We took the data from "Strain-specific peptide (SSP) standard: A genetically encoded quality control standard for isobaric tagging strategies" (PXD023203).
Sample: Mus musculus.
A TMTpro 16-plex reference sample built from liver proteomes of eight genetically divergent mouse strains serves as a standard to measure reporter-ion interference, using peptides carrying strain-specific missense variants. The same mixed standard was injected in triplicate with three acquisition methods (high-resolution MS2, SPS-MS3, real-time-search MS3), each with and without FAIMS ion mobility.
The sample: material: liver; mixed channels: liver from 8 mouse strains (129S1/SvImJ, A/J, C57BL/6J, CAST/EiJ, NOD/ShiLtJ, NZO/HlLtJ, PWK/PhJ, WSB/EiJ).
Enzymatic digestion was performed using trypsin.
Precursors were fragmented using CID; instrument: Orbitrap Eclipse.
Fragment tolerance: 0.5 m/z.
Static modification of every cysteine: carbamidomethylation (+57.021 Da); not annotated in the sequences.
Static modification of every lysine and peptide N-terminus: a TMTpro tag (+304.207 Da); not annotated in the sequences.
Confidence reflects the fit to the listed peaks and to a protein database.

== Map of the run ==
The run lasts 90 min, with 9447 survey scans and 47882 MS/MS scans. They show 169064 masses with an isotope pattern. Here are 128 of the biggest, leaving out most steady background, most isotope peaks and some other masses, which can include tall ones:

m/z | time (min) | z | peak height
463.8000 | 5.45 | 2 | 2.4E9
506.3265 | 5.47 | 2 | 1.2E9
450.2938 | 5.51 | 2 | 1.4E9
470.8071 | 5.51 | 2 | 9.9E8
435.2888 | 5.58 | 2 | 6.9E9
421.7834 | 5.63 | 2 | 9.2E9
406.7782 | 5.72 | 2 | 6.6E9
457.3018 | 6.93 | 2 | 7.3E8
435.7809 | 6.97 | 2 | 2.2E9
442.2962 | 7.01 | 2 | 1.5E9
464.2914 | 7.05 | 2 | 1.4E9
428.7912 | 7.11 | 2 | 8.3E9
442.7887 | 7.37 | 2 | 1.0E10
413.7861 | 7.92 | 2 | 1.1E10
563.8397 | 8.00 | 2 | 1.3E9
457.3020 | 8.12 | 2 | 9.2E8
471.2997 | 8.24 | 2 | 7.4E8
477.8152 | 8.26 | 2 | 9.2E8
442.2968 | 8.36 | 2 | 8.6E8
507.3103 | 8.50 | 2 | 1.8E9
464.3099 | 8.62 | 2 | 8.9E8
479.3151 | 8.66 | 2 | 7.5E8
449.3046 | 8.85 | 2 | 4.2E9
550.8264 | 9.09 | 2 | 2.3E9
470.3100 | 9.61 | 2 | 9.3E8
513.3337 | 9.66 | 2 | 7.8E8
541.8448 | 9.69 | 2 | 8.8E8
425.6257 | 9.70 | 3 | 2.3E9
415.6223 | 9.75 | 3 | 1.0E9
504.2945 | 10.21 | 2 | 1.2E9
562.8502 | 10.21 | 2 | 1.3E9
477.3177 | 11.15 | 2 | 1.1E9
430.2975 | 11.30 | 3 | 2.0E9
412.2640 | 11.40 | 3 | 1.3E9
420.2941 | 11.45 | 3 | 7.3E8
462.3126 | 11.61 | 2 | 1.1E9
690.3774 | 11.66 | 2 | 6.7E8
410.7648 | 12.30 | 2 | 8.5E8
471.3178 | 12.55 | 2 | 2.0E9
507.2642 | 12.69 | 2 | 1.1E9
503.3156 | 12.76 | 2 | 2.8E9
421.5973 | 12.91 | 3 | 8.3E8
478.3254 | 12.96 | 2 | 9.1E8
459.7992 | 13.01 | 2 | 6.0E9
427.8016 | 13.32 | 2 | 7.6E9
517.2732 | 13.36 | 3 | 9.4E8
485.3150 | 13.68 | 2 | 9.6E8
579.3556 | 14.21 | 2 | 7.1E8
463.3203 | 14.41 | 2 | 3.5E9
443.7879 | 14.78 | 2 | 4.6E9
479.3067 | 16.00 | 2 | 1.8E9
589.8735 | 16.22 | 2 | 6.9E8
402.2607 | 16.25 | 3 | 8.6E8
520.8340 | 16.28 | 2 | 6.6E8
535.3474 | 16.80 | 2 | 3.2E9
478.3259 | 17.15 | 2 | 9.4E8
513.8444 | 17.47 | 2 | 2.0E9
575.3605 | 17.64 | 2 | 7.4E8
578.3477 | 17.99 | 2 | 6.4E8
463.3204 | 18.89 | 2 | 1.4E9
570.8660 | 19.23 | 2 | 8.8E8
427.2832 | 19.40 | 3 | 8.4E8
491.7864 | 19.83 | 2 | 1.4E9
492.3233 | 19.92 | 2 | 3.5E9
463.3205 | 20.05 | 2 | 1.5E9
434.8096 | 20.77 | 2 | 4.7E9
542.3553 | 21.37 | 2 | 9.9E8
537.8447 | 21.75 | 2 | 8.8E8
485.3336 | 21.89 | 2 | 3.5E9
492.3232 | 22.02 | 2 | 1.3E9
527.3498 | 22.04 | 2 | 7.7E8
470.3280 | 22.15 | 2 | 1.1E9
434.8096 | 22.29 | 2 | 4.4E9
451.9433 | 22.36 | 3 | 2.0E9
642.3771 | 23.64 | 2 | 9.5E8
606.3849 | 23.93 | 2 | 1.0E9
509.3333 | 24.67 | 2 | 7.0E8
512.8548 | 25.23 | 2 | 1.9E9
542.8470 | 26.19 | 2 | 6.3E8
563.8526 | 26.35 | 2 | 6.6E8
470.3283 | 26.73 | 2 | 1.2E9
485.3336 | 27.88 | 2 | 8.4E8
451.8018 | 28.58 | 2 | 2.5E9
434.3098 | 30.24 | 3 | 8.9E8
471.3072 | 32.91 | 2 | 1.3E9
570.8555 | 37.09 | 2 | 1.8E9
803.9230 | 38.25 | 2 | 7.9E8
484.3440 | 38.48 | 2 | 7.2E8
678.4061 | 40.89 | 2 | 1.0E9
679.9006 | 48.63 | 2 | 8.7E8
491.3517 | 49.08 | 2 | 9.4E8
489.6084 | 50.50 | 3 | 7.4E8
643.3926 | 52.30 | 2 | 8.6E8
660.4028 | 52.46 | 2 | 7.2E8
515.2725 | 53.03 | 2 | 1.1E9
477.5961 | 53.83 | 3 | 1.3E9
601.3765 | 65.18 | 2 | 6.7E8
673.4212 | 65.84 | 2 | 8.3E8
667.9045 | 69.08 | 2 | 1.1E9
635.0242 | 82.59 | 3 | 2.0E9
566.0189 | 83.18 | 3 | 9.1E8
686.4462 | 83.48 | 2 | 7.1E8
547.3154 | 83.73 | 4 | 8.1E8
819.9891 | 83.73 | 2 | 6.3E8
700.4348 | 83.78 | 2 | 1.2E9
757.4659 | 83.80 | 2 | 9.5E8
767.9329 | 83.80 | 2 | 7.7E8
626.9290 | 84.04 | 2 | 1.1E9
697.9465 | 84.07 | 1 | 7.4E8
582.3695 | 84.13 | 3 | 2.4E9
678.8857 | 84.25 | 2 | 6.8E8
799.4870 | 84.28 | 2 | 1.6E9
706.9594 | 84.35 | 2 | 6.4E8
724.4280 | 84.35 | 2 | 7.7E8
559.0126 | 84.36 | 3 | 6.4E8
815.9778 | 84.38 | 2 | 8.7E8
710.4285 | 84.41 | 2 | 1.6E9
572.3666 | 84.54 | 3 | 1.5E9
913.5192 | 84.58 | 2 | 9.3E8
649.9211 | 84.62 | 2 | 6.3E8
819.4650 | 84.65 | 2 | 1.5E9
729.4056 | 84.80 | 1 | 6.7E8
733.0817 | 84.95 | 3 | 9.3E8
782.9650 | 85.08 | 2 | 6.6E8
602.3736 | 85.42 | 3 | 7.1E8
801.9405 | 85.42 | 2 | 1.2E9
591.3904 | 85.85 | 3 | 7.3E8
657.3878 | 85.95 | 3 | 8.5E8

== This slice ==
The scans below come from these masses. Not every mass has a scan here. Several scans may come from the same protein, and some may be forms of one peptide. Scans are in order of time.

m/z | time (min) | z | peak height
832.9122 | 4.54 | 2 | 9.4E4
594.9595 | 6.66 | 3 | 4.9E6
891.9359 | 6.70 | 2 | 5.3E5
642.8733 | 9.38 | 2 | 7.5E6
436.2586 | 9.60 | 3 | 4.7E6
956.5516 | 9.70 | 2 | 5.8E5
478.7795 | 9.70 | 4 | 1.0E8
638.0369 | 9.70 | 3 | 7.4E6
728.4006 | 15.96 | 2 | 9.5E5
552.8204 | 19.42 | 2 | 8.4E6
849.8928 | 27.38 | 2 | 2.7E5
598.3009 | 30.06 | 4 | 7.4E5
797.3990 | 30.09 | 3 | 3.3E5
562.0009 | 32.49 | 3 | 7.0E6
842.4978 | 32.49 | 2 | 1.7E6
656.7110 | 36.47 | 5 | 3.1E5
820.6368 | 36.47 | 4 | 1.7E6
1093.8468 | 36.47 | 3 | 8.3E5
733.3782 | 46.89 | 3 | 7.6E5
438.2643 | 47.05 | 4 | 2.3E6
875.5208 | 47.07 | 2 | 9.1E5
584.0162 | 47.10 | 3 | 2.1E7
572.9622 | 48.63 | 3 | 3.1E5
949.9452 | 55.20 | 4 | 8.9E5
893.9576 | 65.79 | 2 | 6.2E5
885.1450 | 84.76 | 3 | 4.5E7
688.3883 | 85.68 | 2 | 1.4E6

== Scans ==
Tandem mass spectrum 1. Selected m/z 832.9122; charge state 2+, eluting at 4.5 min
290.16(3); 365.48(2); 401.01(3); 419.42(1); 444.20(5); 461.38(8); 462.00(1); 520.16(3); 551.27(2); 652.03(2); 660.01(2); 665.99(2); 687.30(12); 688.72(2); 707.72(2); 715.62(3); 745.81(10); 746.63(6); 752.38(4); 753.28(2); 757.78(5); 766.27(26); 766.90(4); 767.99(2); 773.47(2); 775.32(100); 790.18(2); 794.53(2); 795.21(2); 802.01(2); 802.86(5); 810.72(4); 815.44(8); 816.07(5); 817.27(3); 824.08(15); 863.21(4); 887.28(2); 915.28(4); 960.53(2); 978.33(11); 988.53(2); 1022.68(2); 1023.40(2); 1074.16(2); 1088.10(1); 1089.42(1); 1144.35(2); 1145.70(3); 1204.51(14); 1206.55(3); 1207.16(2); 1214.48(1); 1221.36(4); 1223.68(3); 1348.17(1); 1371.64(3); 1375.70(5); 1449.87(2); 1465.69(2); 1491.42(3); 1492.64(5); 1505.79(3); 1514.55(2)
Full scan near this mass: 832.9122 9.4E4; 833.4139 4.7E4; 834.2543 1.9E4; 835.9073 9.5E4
Peak annotations: 290.16 [y2], 520.16 [y4], 978.33 [y9], 1204.51 [y11], 687.30 [b3], 815.44 [b5], 1145.70 [b8], 1375.70 [b10], 766.27 [b11²⁺], 960.53 [y9-H2O], 1089.42 [y10-H2O], 461.38 [b1 or y8²⁺], 824.08 [prec-H2O²⁺]
Top candidate: RPEGASNETERD [high, 99%]
From: Peroxisomal membrane protein PEX14 (Pex14, Q9R0A0)

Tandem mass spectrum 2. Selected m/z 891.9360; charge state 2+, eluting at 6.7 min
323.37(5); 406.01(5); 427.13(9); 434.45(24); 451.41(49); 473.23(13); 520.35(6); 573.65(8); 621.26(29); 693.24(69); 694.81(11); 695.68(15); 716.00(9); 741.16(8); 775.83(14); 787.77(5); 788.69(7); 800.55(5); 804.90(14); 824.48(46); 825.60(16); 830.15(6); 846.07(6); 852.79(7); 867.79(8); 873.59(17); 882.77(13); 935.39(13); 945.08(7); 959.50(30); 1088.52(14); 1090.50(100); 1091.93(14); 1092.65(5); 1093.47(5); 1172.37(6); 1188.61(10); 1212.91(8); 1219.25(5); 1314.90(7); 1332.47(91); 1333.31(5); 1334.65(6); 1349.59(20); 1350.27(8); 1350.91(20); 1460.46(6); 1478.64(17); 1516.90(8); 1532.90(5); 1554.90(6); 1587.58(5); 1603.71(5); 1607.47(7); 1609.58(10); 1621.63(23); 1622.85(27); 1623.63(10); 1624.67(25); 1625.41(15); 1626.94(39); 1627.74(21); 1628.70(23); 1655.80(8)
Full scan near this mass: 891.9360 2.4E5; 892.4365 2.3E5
Peak annotations: 451.41 [y1], 695.68 [y3], 824.48 [y4], 1090.50 [y6], 1349.59 [y9], 693.24 [b4], 959.50 [b6], 1088.52 [b7], 1332.47 [b9], 935.39 [y5-H2O], 1188.61 [y7-NH3], 434.45 [b1 or y1-NH3], 882.77 [prec-H2O²⁺], 825.60 [y4+i], 1333.31 [b9+i]
Top candidate: ESGDHEEEDK [high, 99%]
From: Hepatoma-derived growth factor (Hdgf, P51859)

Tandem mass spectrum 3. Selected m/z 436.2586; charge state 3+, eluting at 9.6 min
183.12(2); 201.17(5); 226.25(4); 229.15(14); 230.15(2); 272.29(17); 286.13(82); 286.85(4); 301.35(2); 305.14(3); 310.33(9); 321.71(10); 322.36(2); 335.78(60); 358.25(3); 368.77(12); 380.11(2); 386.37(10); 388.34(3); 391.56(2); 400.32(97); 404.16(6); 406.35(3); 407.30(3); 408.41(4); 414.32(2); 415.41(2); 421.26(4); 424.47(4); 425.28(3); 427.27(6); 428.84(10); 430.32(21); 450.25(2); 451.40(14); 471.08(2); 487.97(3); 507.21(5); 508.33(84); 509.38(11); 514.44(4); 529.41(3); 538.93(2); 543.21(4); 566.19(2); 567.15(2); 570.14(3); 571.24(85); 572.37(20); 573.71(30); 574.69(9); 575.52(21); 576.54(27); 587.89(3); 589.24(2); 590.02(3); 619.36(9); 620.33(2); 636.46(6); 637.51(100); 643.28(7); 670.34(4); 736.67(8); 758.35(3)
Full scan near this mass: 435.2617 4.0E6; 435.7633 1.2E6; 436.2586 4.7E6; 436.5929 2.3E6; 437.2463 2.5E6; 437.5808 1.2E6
Peak annotations: 451.40 [y1], 508.33 [y2], 400.32 [b5²⁺], 428.84 [b6²⁺], 406.35 [a1], 430.32 [prec-H2O³⁺], 509.38 [y2+i]
Top candidate: EPGNPGK [very low, 25%]
From: Forkhead box protein D2 (Foxd2, O35392) (or a close relative), if the peptide is right

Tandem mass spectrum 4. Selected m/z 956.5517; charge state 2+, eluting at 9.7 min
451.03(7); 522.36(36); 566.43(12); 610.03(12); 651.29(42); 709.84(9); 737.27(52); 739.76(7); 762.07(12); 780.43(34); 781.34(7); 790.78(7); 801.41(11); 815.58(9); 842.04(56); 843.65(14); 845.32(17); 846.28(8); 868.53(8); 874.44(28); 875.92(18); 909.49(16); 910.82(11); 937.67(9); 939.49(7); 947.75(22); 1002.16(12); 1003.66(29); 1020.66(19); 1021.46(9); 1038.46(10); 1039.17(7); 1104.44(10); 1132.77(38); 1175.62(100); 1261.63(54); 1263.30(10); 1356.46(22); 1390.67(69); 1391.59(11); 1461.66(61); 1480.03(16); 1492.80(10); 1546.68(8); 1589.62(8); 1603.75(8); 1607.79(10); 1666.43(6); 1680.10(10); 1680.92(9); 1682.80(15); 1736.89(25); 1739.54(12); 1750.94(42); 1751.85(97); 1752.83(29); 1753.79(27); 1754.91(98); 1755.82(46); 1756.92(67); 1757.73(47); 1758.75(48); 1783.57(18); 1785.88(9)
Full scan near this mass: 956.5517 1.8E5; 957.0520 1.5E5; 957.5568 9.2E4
Peak annotations: 451.03 [y1], 522.36 [y2], 651.29 [y3], 780.43 [y4], 909.49 [y5], 1038.46 [y6], 1175.62 [y7], 737.27 [b1], 874.44 [b2], 1003.66 [b3], 1132.77 [b4], 1261.63 [b5], 1390.67 [b6], 1461.66 [b7], 947.75 [prec-H2O²⁺], 781.34 [y4+i], 1391.59 [b6+i]
Top candidate: KHEEEEAK [high, 99%]
From: Proteasome subunit alpha type-4 (Psma4, Q9R1P0)

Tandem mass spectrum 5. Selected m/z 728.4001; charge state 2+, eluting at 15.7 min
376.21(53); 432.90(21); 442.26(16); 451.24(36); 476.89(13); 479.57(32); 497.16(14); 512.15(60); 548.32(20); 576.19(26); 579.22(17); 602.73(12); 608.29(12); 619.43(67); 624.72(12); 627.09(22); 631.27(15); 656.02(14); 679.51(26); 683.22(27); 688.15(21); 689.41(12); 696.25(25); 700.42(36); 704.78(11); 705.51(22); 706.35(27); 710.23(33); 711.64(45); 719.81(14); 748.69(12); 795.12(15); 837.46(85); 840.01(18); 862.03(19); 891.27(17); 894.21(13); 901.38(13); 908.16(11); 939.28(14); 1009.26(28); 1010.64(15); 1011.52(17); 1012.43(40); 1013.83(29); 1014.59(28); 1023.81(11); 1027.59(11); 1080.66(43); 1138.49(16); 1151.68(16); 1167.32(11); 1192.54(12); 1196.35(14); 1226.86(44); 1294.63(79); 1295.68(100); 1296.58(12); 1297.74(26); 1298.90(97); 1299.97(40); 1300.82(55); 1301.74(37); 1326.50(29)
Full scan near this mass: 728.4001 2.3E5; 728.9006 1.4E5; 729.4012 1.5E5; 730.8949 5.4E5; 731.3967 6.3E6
Peak annotations: 451.24 [y1], 579.22 [y3], 837.46 [y5], 476.89 [y6²⁺], 1009.26 [y7], 1080.66 [y8], 376.21 [b1], 619.43 [b4]
Top candidate: AAGDET(fo)GAK [fairly high, 90%]
From: Small ribosomal subunit protein eS1 (Rps3a, P97351)

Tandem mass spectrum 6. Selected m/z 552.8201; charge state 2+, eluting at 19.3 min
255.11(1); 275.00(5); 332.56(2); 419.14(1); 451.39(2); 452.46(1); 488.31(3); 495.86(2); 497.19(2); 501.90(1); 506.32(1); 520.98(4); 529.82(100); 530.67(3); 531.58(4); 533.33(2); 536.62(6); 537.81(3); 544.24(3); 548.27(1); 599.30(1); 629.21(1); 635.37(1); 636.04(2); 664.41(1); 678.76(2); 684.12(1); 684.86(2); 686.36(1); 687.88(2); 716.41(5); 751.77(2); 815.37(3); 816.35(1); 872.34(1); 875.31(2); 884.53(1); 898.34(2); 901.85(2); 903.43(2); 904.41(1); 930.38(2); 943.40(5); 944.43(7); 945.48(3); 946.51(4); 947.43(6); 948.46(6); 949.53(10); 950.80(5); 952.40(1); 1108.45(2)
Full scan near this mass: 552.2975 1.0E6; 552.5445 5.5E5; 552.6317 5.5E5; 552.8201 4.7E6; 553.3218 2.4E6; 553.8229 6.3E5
Peak annotations: 716.41 [b4], 815.37 [b5], 488.31 [b2-H2O], 816.35 [b5+i]
Top candidate: NSPLVS(fo)R [low, 40%]
From: Malate dehydrogenase, mitochondrial (Mdh2, P08249), if the peptide is right

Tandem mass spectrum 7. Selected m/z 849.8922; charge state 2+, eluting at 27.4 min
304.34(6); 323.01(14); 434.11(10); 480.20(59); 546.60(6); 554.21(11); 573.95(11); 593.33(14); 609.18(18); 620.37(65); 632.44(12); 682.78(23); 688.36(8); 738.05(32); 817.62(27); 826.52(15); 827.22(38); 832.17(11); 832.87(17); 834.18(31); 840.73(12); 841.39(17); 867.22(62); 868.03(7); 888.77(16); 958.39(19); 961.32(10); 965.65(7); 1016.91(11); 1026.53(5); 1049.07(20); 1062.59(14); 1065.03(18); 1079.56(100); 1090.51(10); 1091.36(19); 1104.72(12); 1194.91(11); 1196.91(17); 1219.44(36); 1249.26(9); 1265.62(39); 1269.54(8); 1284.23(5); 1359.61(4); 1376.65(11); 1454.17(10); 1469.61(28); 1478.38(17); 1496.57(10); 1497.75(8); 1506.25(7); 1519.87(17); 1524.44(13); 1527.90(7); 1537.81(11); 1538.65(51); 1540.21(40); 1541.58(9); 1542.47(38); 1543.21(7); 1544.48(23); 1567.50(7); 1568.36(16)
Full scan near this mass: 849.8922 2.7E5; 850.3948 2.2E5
Peak annotations: 480.20 [y4], 609.18 [y5], 738.05 [y6], 867.22 [y7], 1079.56 [y9], 1265.62 [y11], 434.11 [b1], 620.37 [b3], 832.17 [b5], 961.32 [b6], 1090.51 [b7], 1219.44 [b8], 1524.44 [b11], 1359.61 [b10-H2O], 1496.57 [a11], 840.73 [prec-H2O²⁺], 868.03 [y7+i]
Top candidate: T(fo)GEPDEEEGTFR [fairly high, 90%]
From: Phospholemman (Fxyd1, Q9Z239)

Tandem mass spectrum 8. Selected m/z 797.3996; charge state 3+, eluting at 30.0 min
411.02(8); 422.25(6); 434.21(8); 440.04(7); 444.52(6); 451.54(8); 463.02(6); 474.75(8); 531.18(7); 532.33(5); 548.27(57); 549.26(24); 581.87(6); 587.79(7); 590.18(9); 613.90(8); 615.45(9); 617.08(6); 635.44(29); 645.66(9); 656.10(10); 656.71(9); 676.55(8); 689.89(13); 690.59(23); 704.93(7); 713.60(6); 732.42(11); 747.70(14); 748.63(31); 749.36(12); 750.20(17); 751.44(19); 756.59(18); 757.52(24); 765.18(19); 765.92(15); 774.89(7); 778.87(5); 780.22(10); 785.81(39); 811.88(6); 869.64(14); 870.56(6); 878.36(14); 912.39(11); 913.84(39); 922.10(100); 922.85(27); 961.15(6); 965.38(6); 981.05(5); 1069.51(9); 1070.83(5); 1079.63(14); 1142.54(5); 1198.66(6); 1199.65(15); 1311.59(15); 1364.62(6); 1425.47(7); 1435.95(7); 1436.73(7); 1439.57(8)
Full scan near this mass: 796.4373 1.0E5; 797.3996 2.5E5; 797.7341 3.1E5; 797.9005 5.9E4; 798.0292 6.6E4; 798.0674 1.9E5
Peak annotations: 548.27 [y2], 635.44 [y3], 750.20 [y4], 965.38 [y6], 1079.63 [y7], 1069.51 [b8], 1198.66 [b9], 1311.59 [b10], 656.10 [b10²⁺], 1425.47 [b11], 756.59 [b12²⁺], 922.10 [b15²⁺], 434.21 [y1-NH3], 732.42 [y4-H2O], 587.79 [y8-H2O²⁺], 747.70 [b12-H2O²⁺], 878.36 [y5 or b14²⁺], 549.26 [y2+i]
Top candidate: SASSDTSEELNSQDSPK [high, 99%]
From: Na(+)/H(+) exchange regulatory cofactor NHE-RF1 (Nherf1, P70441)

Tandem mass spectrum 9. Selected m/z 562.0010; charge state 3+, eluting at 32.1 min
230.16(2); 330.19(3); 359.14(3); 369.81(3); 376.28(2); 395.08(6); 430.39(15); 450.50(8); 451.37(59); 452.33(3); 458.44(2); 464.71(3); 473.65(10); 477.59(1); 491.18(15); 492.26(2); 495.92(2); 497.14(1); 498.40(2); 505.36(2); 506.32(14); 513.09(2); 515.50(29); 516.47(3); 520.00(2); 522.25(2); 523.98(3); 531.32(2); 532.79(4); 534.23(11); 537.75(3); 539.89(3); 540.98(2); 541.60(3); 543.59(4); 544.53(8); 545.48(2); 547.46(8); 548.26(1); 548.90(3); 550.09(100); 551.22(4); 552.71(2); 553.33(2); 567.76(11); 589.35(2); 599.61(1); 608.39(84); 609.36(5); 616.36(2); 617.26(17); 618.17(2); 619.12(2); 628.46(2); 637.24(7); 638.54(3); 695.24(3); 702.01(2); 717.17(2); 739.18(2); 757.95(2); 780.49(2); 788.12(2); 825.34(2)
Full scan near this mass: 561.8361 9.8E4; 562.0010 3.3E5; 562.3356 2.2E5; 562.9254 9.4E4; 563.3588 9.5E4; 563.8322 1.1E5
Peak annotations: 451.37 [y1], 550.09 [y2], 637.24 [y3], 717.17 [b5], 430.39 [b7²⁺], 473.65 [b8²⁺], 567.76 [b10²⁺], 515.50 [b9-H2O²⁺], 608.39 [b11-H2O²⁺], 617.26 [b11²⁺ or y11-H2O²⁺], 452.33 [y1+i], 551.22 [y2+i]
Top candidate: QAAAAAASTSVK [high, 99%]
From: NADH dehydrogenase [ubiquinone] 1 alpha subcomplex subunit 6 (Ndufa6, Q9CQZ5)

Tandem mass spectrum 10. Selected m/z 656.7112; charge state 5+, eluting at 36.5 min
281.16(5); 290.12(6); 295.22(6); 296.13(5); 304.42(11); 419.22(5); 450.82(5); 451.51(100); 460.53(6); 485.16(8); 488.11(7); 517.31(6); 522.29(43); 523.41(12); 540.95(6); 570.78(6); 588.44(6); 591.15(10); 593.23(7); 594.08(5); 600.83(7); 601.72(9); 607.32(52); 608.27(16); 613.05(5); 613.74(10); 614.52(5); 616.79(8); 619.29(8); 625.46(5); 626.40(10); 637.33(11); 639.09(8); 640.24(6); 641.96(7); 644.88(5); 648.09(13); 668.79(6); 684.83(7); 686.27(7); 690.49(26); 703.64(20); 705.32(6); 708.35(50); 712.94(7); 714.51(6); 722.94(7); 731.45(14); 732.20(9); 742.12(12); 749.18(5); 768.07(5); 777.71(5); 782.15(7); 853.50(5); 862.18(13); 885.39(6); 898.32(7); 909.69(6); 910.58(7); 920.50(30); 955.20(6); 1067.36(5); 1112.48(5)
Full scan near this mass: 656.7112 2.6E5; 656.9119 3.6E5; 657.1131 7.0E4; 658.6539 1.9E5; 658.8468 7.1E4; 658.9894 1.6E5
Peak annotations: 451.51 [y1], 522.29 [y2], 593.23 [y3], 419.22 [b1], 607.32 [b3], 304.42 [b3²⁺], 920.50 [b6], 731.45 [b12²⁺], 523.41 [y2+i], 608.27 [b3+i]
Top candidate: NSTPSEPDSGQGPPAEEEEGEEEAAK [fairly high, 90%]
From: Hepatoma-derived growth factor (Hdgf, P51859)

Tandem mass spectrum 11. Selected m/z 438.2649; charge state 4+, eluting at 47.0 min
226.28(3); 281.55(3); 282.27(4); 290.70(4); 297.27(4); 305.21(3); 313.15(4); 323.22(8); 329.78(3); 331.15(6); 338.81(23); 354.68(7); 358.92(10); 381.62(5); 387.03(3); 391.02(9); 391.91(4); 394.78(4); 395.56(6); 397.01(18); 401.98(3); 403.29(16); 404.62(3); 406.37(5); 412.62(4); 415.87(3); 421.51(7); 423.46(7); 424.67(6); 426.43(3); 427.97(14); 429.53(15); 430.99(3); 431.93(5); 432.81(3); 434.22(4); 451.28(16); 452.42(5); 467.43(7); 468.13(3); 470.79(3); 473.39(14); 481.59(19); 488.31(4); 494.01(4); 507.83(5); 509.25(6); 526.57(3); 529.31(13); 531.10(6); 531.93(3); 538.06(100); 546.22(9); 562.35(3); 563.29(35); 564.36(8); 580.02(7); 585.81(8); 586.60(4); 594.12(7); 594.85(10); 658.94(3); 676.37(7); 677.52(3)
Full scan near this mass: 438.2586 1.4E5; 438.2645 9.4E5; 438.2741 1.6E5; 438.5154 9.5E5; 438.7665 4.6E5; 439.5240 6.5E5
Peak annotations: 451.28 [y1], 403.29 [y4²⁺], 481.59 [y5²⁺], 538.06 [y6²⁺], 358.92 [y6³⁺], 594.85 [y7²⁺], 563.29 [b2], 676.37 [b3], 338.81 [b3²⁺], 473.39 [b5²⁺], 452.42 [y1+i], 564.36 [b2+i], 677.52 [b3+i]
Top candidate: EELLRPQEK [high, 99%]
From: Na(+)/H(+) exchange regulatory cofactor NHE-RF1 (Nherf1, P70441)

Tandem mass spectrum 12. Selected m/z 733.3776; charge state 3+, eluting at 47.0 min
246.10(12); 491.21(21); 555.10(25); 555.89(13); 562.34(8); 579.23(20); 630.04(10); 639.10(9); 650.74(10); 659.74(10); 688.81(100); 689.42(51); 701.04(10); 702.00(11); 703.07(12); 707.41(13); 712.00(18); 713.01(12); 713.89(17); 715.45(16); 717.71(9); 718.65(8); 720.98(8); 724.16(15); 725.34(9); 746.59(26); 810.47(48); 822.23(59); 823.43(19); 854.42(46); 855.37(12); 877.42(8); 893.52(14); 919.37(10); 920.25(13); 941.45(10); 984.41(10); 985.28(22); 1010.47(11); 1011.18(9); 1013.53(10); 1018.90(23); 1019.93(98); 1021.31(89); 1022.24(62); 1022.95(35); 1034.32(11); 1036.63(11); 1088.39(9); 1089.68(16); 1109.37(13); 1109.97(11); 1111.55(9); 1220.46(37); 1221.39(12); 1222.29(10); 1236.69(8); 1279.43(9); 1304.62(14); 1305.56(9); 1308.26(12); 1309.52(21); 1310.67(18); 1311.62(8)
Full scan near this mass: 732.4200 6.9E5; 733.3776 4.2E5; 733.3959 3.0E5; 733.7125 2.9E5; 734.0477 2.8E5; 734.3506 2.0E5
Peak annotations: 579.23 [y2], 941.45 [y6], 1109.37 [y8], 555.10 [y8²⁺], 688.81 [y11²⁺], 746.59 [y12²⁺], 854.42 [y14²⁺], 491.21 [b2], 707.41 [b4], 822.23 [b5], 893.52 [b6], 1089.68 [b8], 810.47 [b14²⁺], 562.34 [y2-NH3]
Top candidate: ADTDDAPVPAPAGDQK with a sodium ion in place of a proton (+21.982 Da); the site is not settled [low, 40%]
From: Nucleobindin-1 (Nucb1, Q02819), if the peptide is right

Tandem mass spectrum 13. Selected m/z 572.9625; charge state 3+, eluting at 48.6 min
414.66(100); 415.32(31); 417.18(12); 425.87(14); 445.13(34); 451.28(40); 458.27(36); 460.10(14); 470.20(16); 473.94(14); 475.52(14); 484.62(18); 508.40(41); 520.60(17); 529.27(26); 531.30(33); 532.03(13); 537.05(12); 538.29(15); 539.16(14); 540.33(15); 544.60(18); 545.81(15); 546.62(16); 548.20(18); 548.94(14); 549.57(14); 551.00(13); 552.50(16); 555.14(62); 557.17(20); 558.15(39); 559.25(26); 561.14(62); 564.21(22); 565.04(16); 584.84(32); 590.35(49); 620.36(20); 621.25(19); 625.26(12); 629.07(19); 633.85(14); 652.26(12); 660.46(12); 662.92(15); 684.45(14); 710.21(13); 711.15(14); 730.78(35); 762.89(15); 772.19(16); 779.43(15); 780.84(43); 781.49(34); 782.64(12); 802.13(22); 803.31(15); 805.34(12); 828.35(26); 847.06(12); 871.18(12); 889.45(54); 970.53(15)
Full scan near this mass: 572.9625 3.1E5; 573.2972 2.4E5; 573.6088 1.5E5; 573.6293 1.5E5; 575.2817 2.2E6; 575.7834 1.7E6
Peak annotations: 531.30 [y5], 660.46 [y6], 828.35 [y8], 414.66 [y8²⁺], 458.27 [y9²⁺], 564.21 [y11²⁺], 590.35 [b3], 889.45 [b6], 529.27 [b8²⁺], 584.84 [b9-H2O²⁺]
Top candidate: AVDPDSPAEAS(fo)GLR [fairly high, 85%]
From: Na(+)/H(+) exchange regulatory cofactor NHE-RF1 (Nherf1, P70441)

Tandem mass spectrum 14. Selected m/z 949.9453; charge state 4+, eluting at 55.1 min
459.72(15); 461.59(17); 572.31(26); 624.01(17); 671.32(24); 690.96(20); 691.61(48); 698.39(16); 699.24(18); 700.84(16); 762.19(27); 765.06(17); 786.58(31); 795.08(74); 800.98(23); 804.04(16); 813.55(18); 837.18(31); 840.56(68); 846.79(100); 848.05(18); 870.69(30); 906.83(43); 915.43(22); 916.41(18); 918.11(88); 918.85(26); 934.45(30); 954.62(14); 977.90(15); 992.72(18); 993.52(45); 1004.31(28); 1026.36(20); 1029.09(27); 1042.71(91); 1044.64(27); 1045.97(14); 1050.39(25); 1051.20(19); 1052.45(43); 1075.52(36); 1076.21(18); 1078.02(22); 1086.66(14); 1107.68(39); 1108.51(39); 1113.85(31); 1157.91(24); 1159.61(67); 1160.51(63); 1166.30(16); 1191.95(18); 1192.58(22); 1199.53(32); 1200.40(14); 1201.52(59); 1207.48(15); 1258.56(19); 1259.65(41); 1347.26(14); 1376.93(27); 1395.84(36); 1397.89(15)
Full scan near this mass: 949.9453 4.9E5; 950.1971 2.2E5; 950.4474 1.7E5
Peak annotations: 572.31 [y5], 671.32 [y6], 786.58 [y7], 915.43 [y8], 1044.64 [y9], 1159.61 [y10], 1258.56 [y11], 1395.84 [y12], 906.83 [y16²⁺], 461.59 [b1], 691.61 [b6²⁺], 813.55 [b8²⁺], 1157.91 [b14²⁺], 1201.52 [b15²⁺], 1376.93 [b18²⁺], 1004.31 [b20³⁺], 1042.71 [b21³⁺]
Top candidate: REDKEDEDDEDDDVSHVDEEDVLGVQR via the M+1 peak [high, 99%]
From: Peroxisomal membrane protein PEX14 (Pex14, Q9R0A0)

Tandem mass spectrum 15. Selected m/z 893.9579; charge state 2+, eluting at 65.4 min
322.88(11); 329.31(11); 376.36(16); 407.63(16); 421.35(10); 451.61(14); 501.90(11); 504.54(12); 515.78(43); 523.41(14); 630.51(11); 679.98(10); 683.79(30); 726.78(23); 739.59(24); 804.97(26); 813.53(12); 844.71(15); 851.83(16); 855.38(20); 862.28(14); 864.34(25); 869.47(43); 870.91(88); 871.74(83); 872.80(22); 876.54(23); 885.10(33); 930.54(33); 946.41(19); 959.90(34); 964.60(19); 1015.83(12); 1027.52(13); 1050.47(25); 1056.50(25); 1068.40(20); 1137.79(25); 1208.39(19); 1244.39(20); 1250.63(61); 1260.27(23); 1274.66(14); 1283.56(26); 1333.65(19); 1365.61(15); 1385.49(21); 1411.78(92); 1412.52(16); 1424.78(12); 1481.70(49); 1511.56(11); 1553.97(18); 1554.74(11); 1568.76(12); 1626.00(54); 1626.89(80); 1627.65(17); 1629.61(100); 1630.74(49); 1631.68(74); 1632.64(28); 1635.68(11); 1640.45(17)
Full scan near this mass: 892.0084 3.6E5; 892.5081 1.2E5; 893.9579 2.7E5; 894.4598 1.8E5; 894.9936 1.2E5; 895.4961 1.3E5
Peak annotations: 739.59 [y7], 1068.40 [y10], 1283.56 [y13], 1411.78 [y15], 376.36 [b1], 504.54 [b3], 1250.63 [b11], 1050.47 [y10-H2O], 630.51 [b5-H2O], 885.10 [prec-H2O²⁺]
Top candidate: AGAGSATLS(fo)MAYAGAR [very low, 15%]; else AGAGSAT(fo)LSMAYAGAR [very low, 10%]
From: Malate dehydrogenase, mitochondrial (Mdh2, P08249), if the peptide is right

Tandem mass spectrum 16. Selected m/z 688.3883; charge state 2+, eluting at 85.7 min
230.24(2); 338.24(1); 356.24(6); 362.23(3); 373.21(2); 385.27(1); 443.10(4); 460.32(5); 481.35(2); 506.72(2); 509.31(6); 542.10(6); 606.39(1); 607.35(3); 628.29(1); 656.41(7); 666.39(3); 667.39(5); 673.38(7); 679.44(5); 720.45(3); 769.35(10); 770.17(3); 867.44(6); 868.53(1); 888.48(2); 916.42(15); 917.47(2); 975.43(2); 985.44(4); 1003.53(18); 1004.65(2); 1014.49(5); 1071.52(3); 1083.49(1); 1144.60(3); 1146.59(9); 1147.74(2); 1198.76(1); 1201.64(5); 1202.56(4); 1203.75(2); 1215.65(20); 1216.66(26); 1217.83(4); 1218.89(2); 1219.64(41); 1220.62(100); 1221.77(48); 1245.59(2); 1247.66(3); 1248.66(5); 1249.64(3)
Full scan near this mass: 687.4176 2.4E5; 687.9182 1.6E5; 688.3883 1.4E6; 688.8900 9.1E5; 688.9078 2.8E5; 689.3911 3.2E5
Peak annotations: 373.21 [y3], 460.32 [y4], 607.35 [y5], 720.45 [y6], 867.44 [y7], 1014.49 [y8], 362.23 [b1], 509.31 [b2], 656.41 [b3], 769.35 [b4], 916.42 [b5], 1003.53 [b6], 1201.64 [b8], 356.24 [y3-NH3], 443.10 [y4-NH3], 985.44 [b6-H2O], 679.44 [prec-H2O²⁺], 770.17 [b4+i], 868.53 [y7+i], 917.47 [b5+i], 1004.65 [b6+i], 1202.56 [b8+i]
Top candidate: GFFLFSPTR [high, 99%]
From: Cytochrome P450 4A14 (Cyp4a14, O35728)

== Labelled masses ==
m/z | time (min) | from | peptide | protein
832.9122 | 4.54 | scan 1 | RPEGASNETERD | Pex14
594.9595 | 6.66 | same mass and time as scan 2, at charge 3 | ESGDHEEEDK | Hdgf
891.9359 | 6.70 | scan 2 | ESGDHEEEDK | Hdgf
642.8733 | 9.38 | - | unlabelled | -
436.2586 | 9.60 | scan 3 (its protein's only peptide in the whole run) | EPGNPGK (only a guess) | Foxd2 (or a close relative), if the peptide is right (rests on one peptide)
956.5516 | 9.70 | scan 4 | KHEEEEAK | Psma4
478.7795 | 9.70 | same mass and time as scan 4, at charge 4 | KHEEEEAK | Psma4
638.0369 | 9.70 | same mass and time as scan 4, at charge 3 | KHEEEEAK | Psma4
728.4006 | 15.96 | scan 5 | AAGDET(fo)GAK | Rps3a
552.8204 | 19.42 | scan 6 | NSPLVS(fo)R (only a guess) | Mdh2, if the peptide is right
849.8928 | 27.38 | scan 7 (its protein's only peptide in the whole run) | T(fo)GEPDEEEGTFR | Fxyd1 (rests on one peptide)
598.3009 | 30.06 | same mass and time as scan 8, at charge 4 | SASSDTSEELNSQDSPK | Nherf1
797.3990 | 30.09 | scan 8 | SASSDTSEELNSQDSPK | Nherf1
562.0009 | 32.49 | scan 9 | QAAAAAASTSVK | Ndufa6
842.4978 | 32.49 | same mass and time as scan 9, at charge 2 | QAAAAAASTSVK | Ndufa6
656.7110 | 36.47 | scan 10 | NSTPSEPDSGQGPPAEEEEGEEEAAK | Hdgf
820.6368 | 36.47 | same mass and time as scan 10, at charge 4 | NSTPSEPDSGQGPPAEEEEGEEEAAK | Hdgf
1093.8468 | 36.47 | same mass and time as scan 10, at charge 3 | NSTPSEPDSGQGPPAEEEEGEEEAAK | Hdgf
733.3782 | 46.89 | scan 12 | ADTDDAPVPAPAGDQK plus a sodium ion in place of a proton (+21.982 Da), site not determined (only a guess) | Nucb1, if the peptide is right
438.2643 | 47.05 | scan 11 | EELLRPQEK | Nherf1
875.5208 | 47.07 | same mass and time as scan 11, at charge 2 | EELLRPQEK | Nherf1
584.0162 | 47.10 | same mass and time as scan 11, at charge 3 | EELLRPQEK | Nherf1
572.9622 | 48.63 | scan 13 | AVDPDSPAEAS(fo)GLR | Nherf1
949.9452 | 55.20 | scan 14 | REDKEDEDDEDDDVSHVDEEDVLGVQR via the M+1 peak | Pex14
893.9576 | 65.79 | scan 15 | AGAGSATLS(fo)MAYAGAR (only a guess) | Mdh2, if the peptide is right
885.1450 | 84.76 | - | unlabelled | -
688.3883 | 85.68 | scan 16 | GFFLFSPTR | Cyp4a14

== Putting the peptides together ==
- Scans 1 and 14: 2 peptides of Peroxisomal membrane protein PEX14 (Pex14, Q9R0A0). These scans cover residues 320-346 and 365-376 of its 376 residues.
- Scans 2 and 10: 2 peptides of Hepatoma-derived growth factor (Hdgf, P51859). These scans cover residues 171-180 and 198-223 of its 237 residues.
- Scans 8, 11 and 13: 3 peptides of Na(+)/H(+) exchange regulatory cofactor NHE-RF1 (Nherf1, P70441). These scans cover residues 108-116, 176-189 and 283-299 of its 355 residues.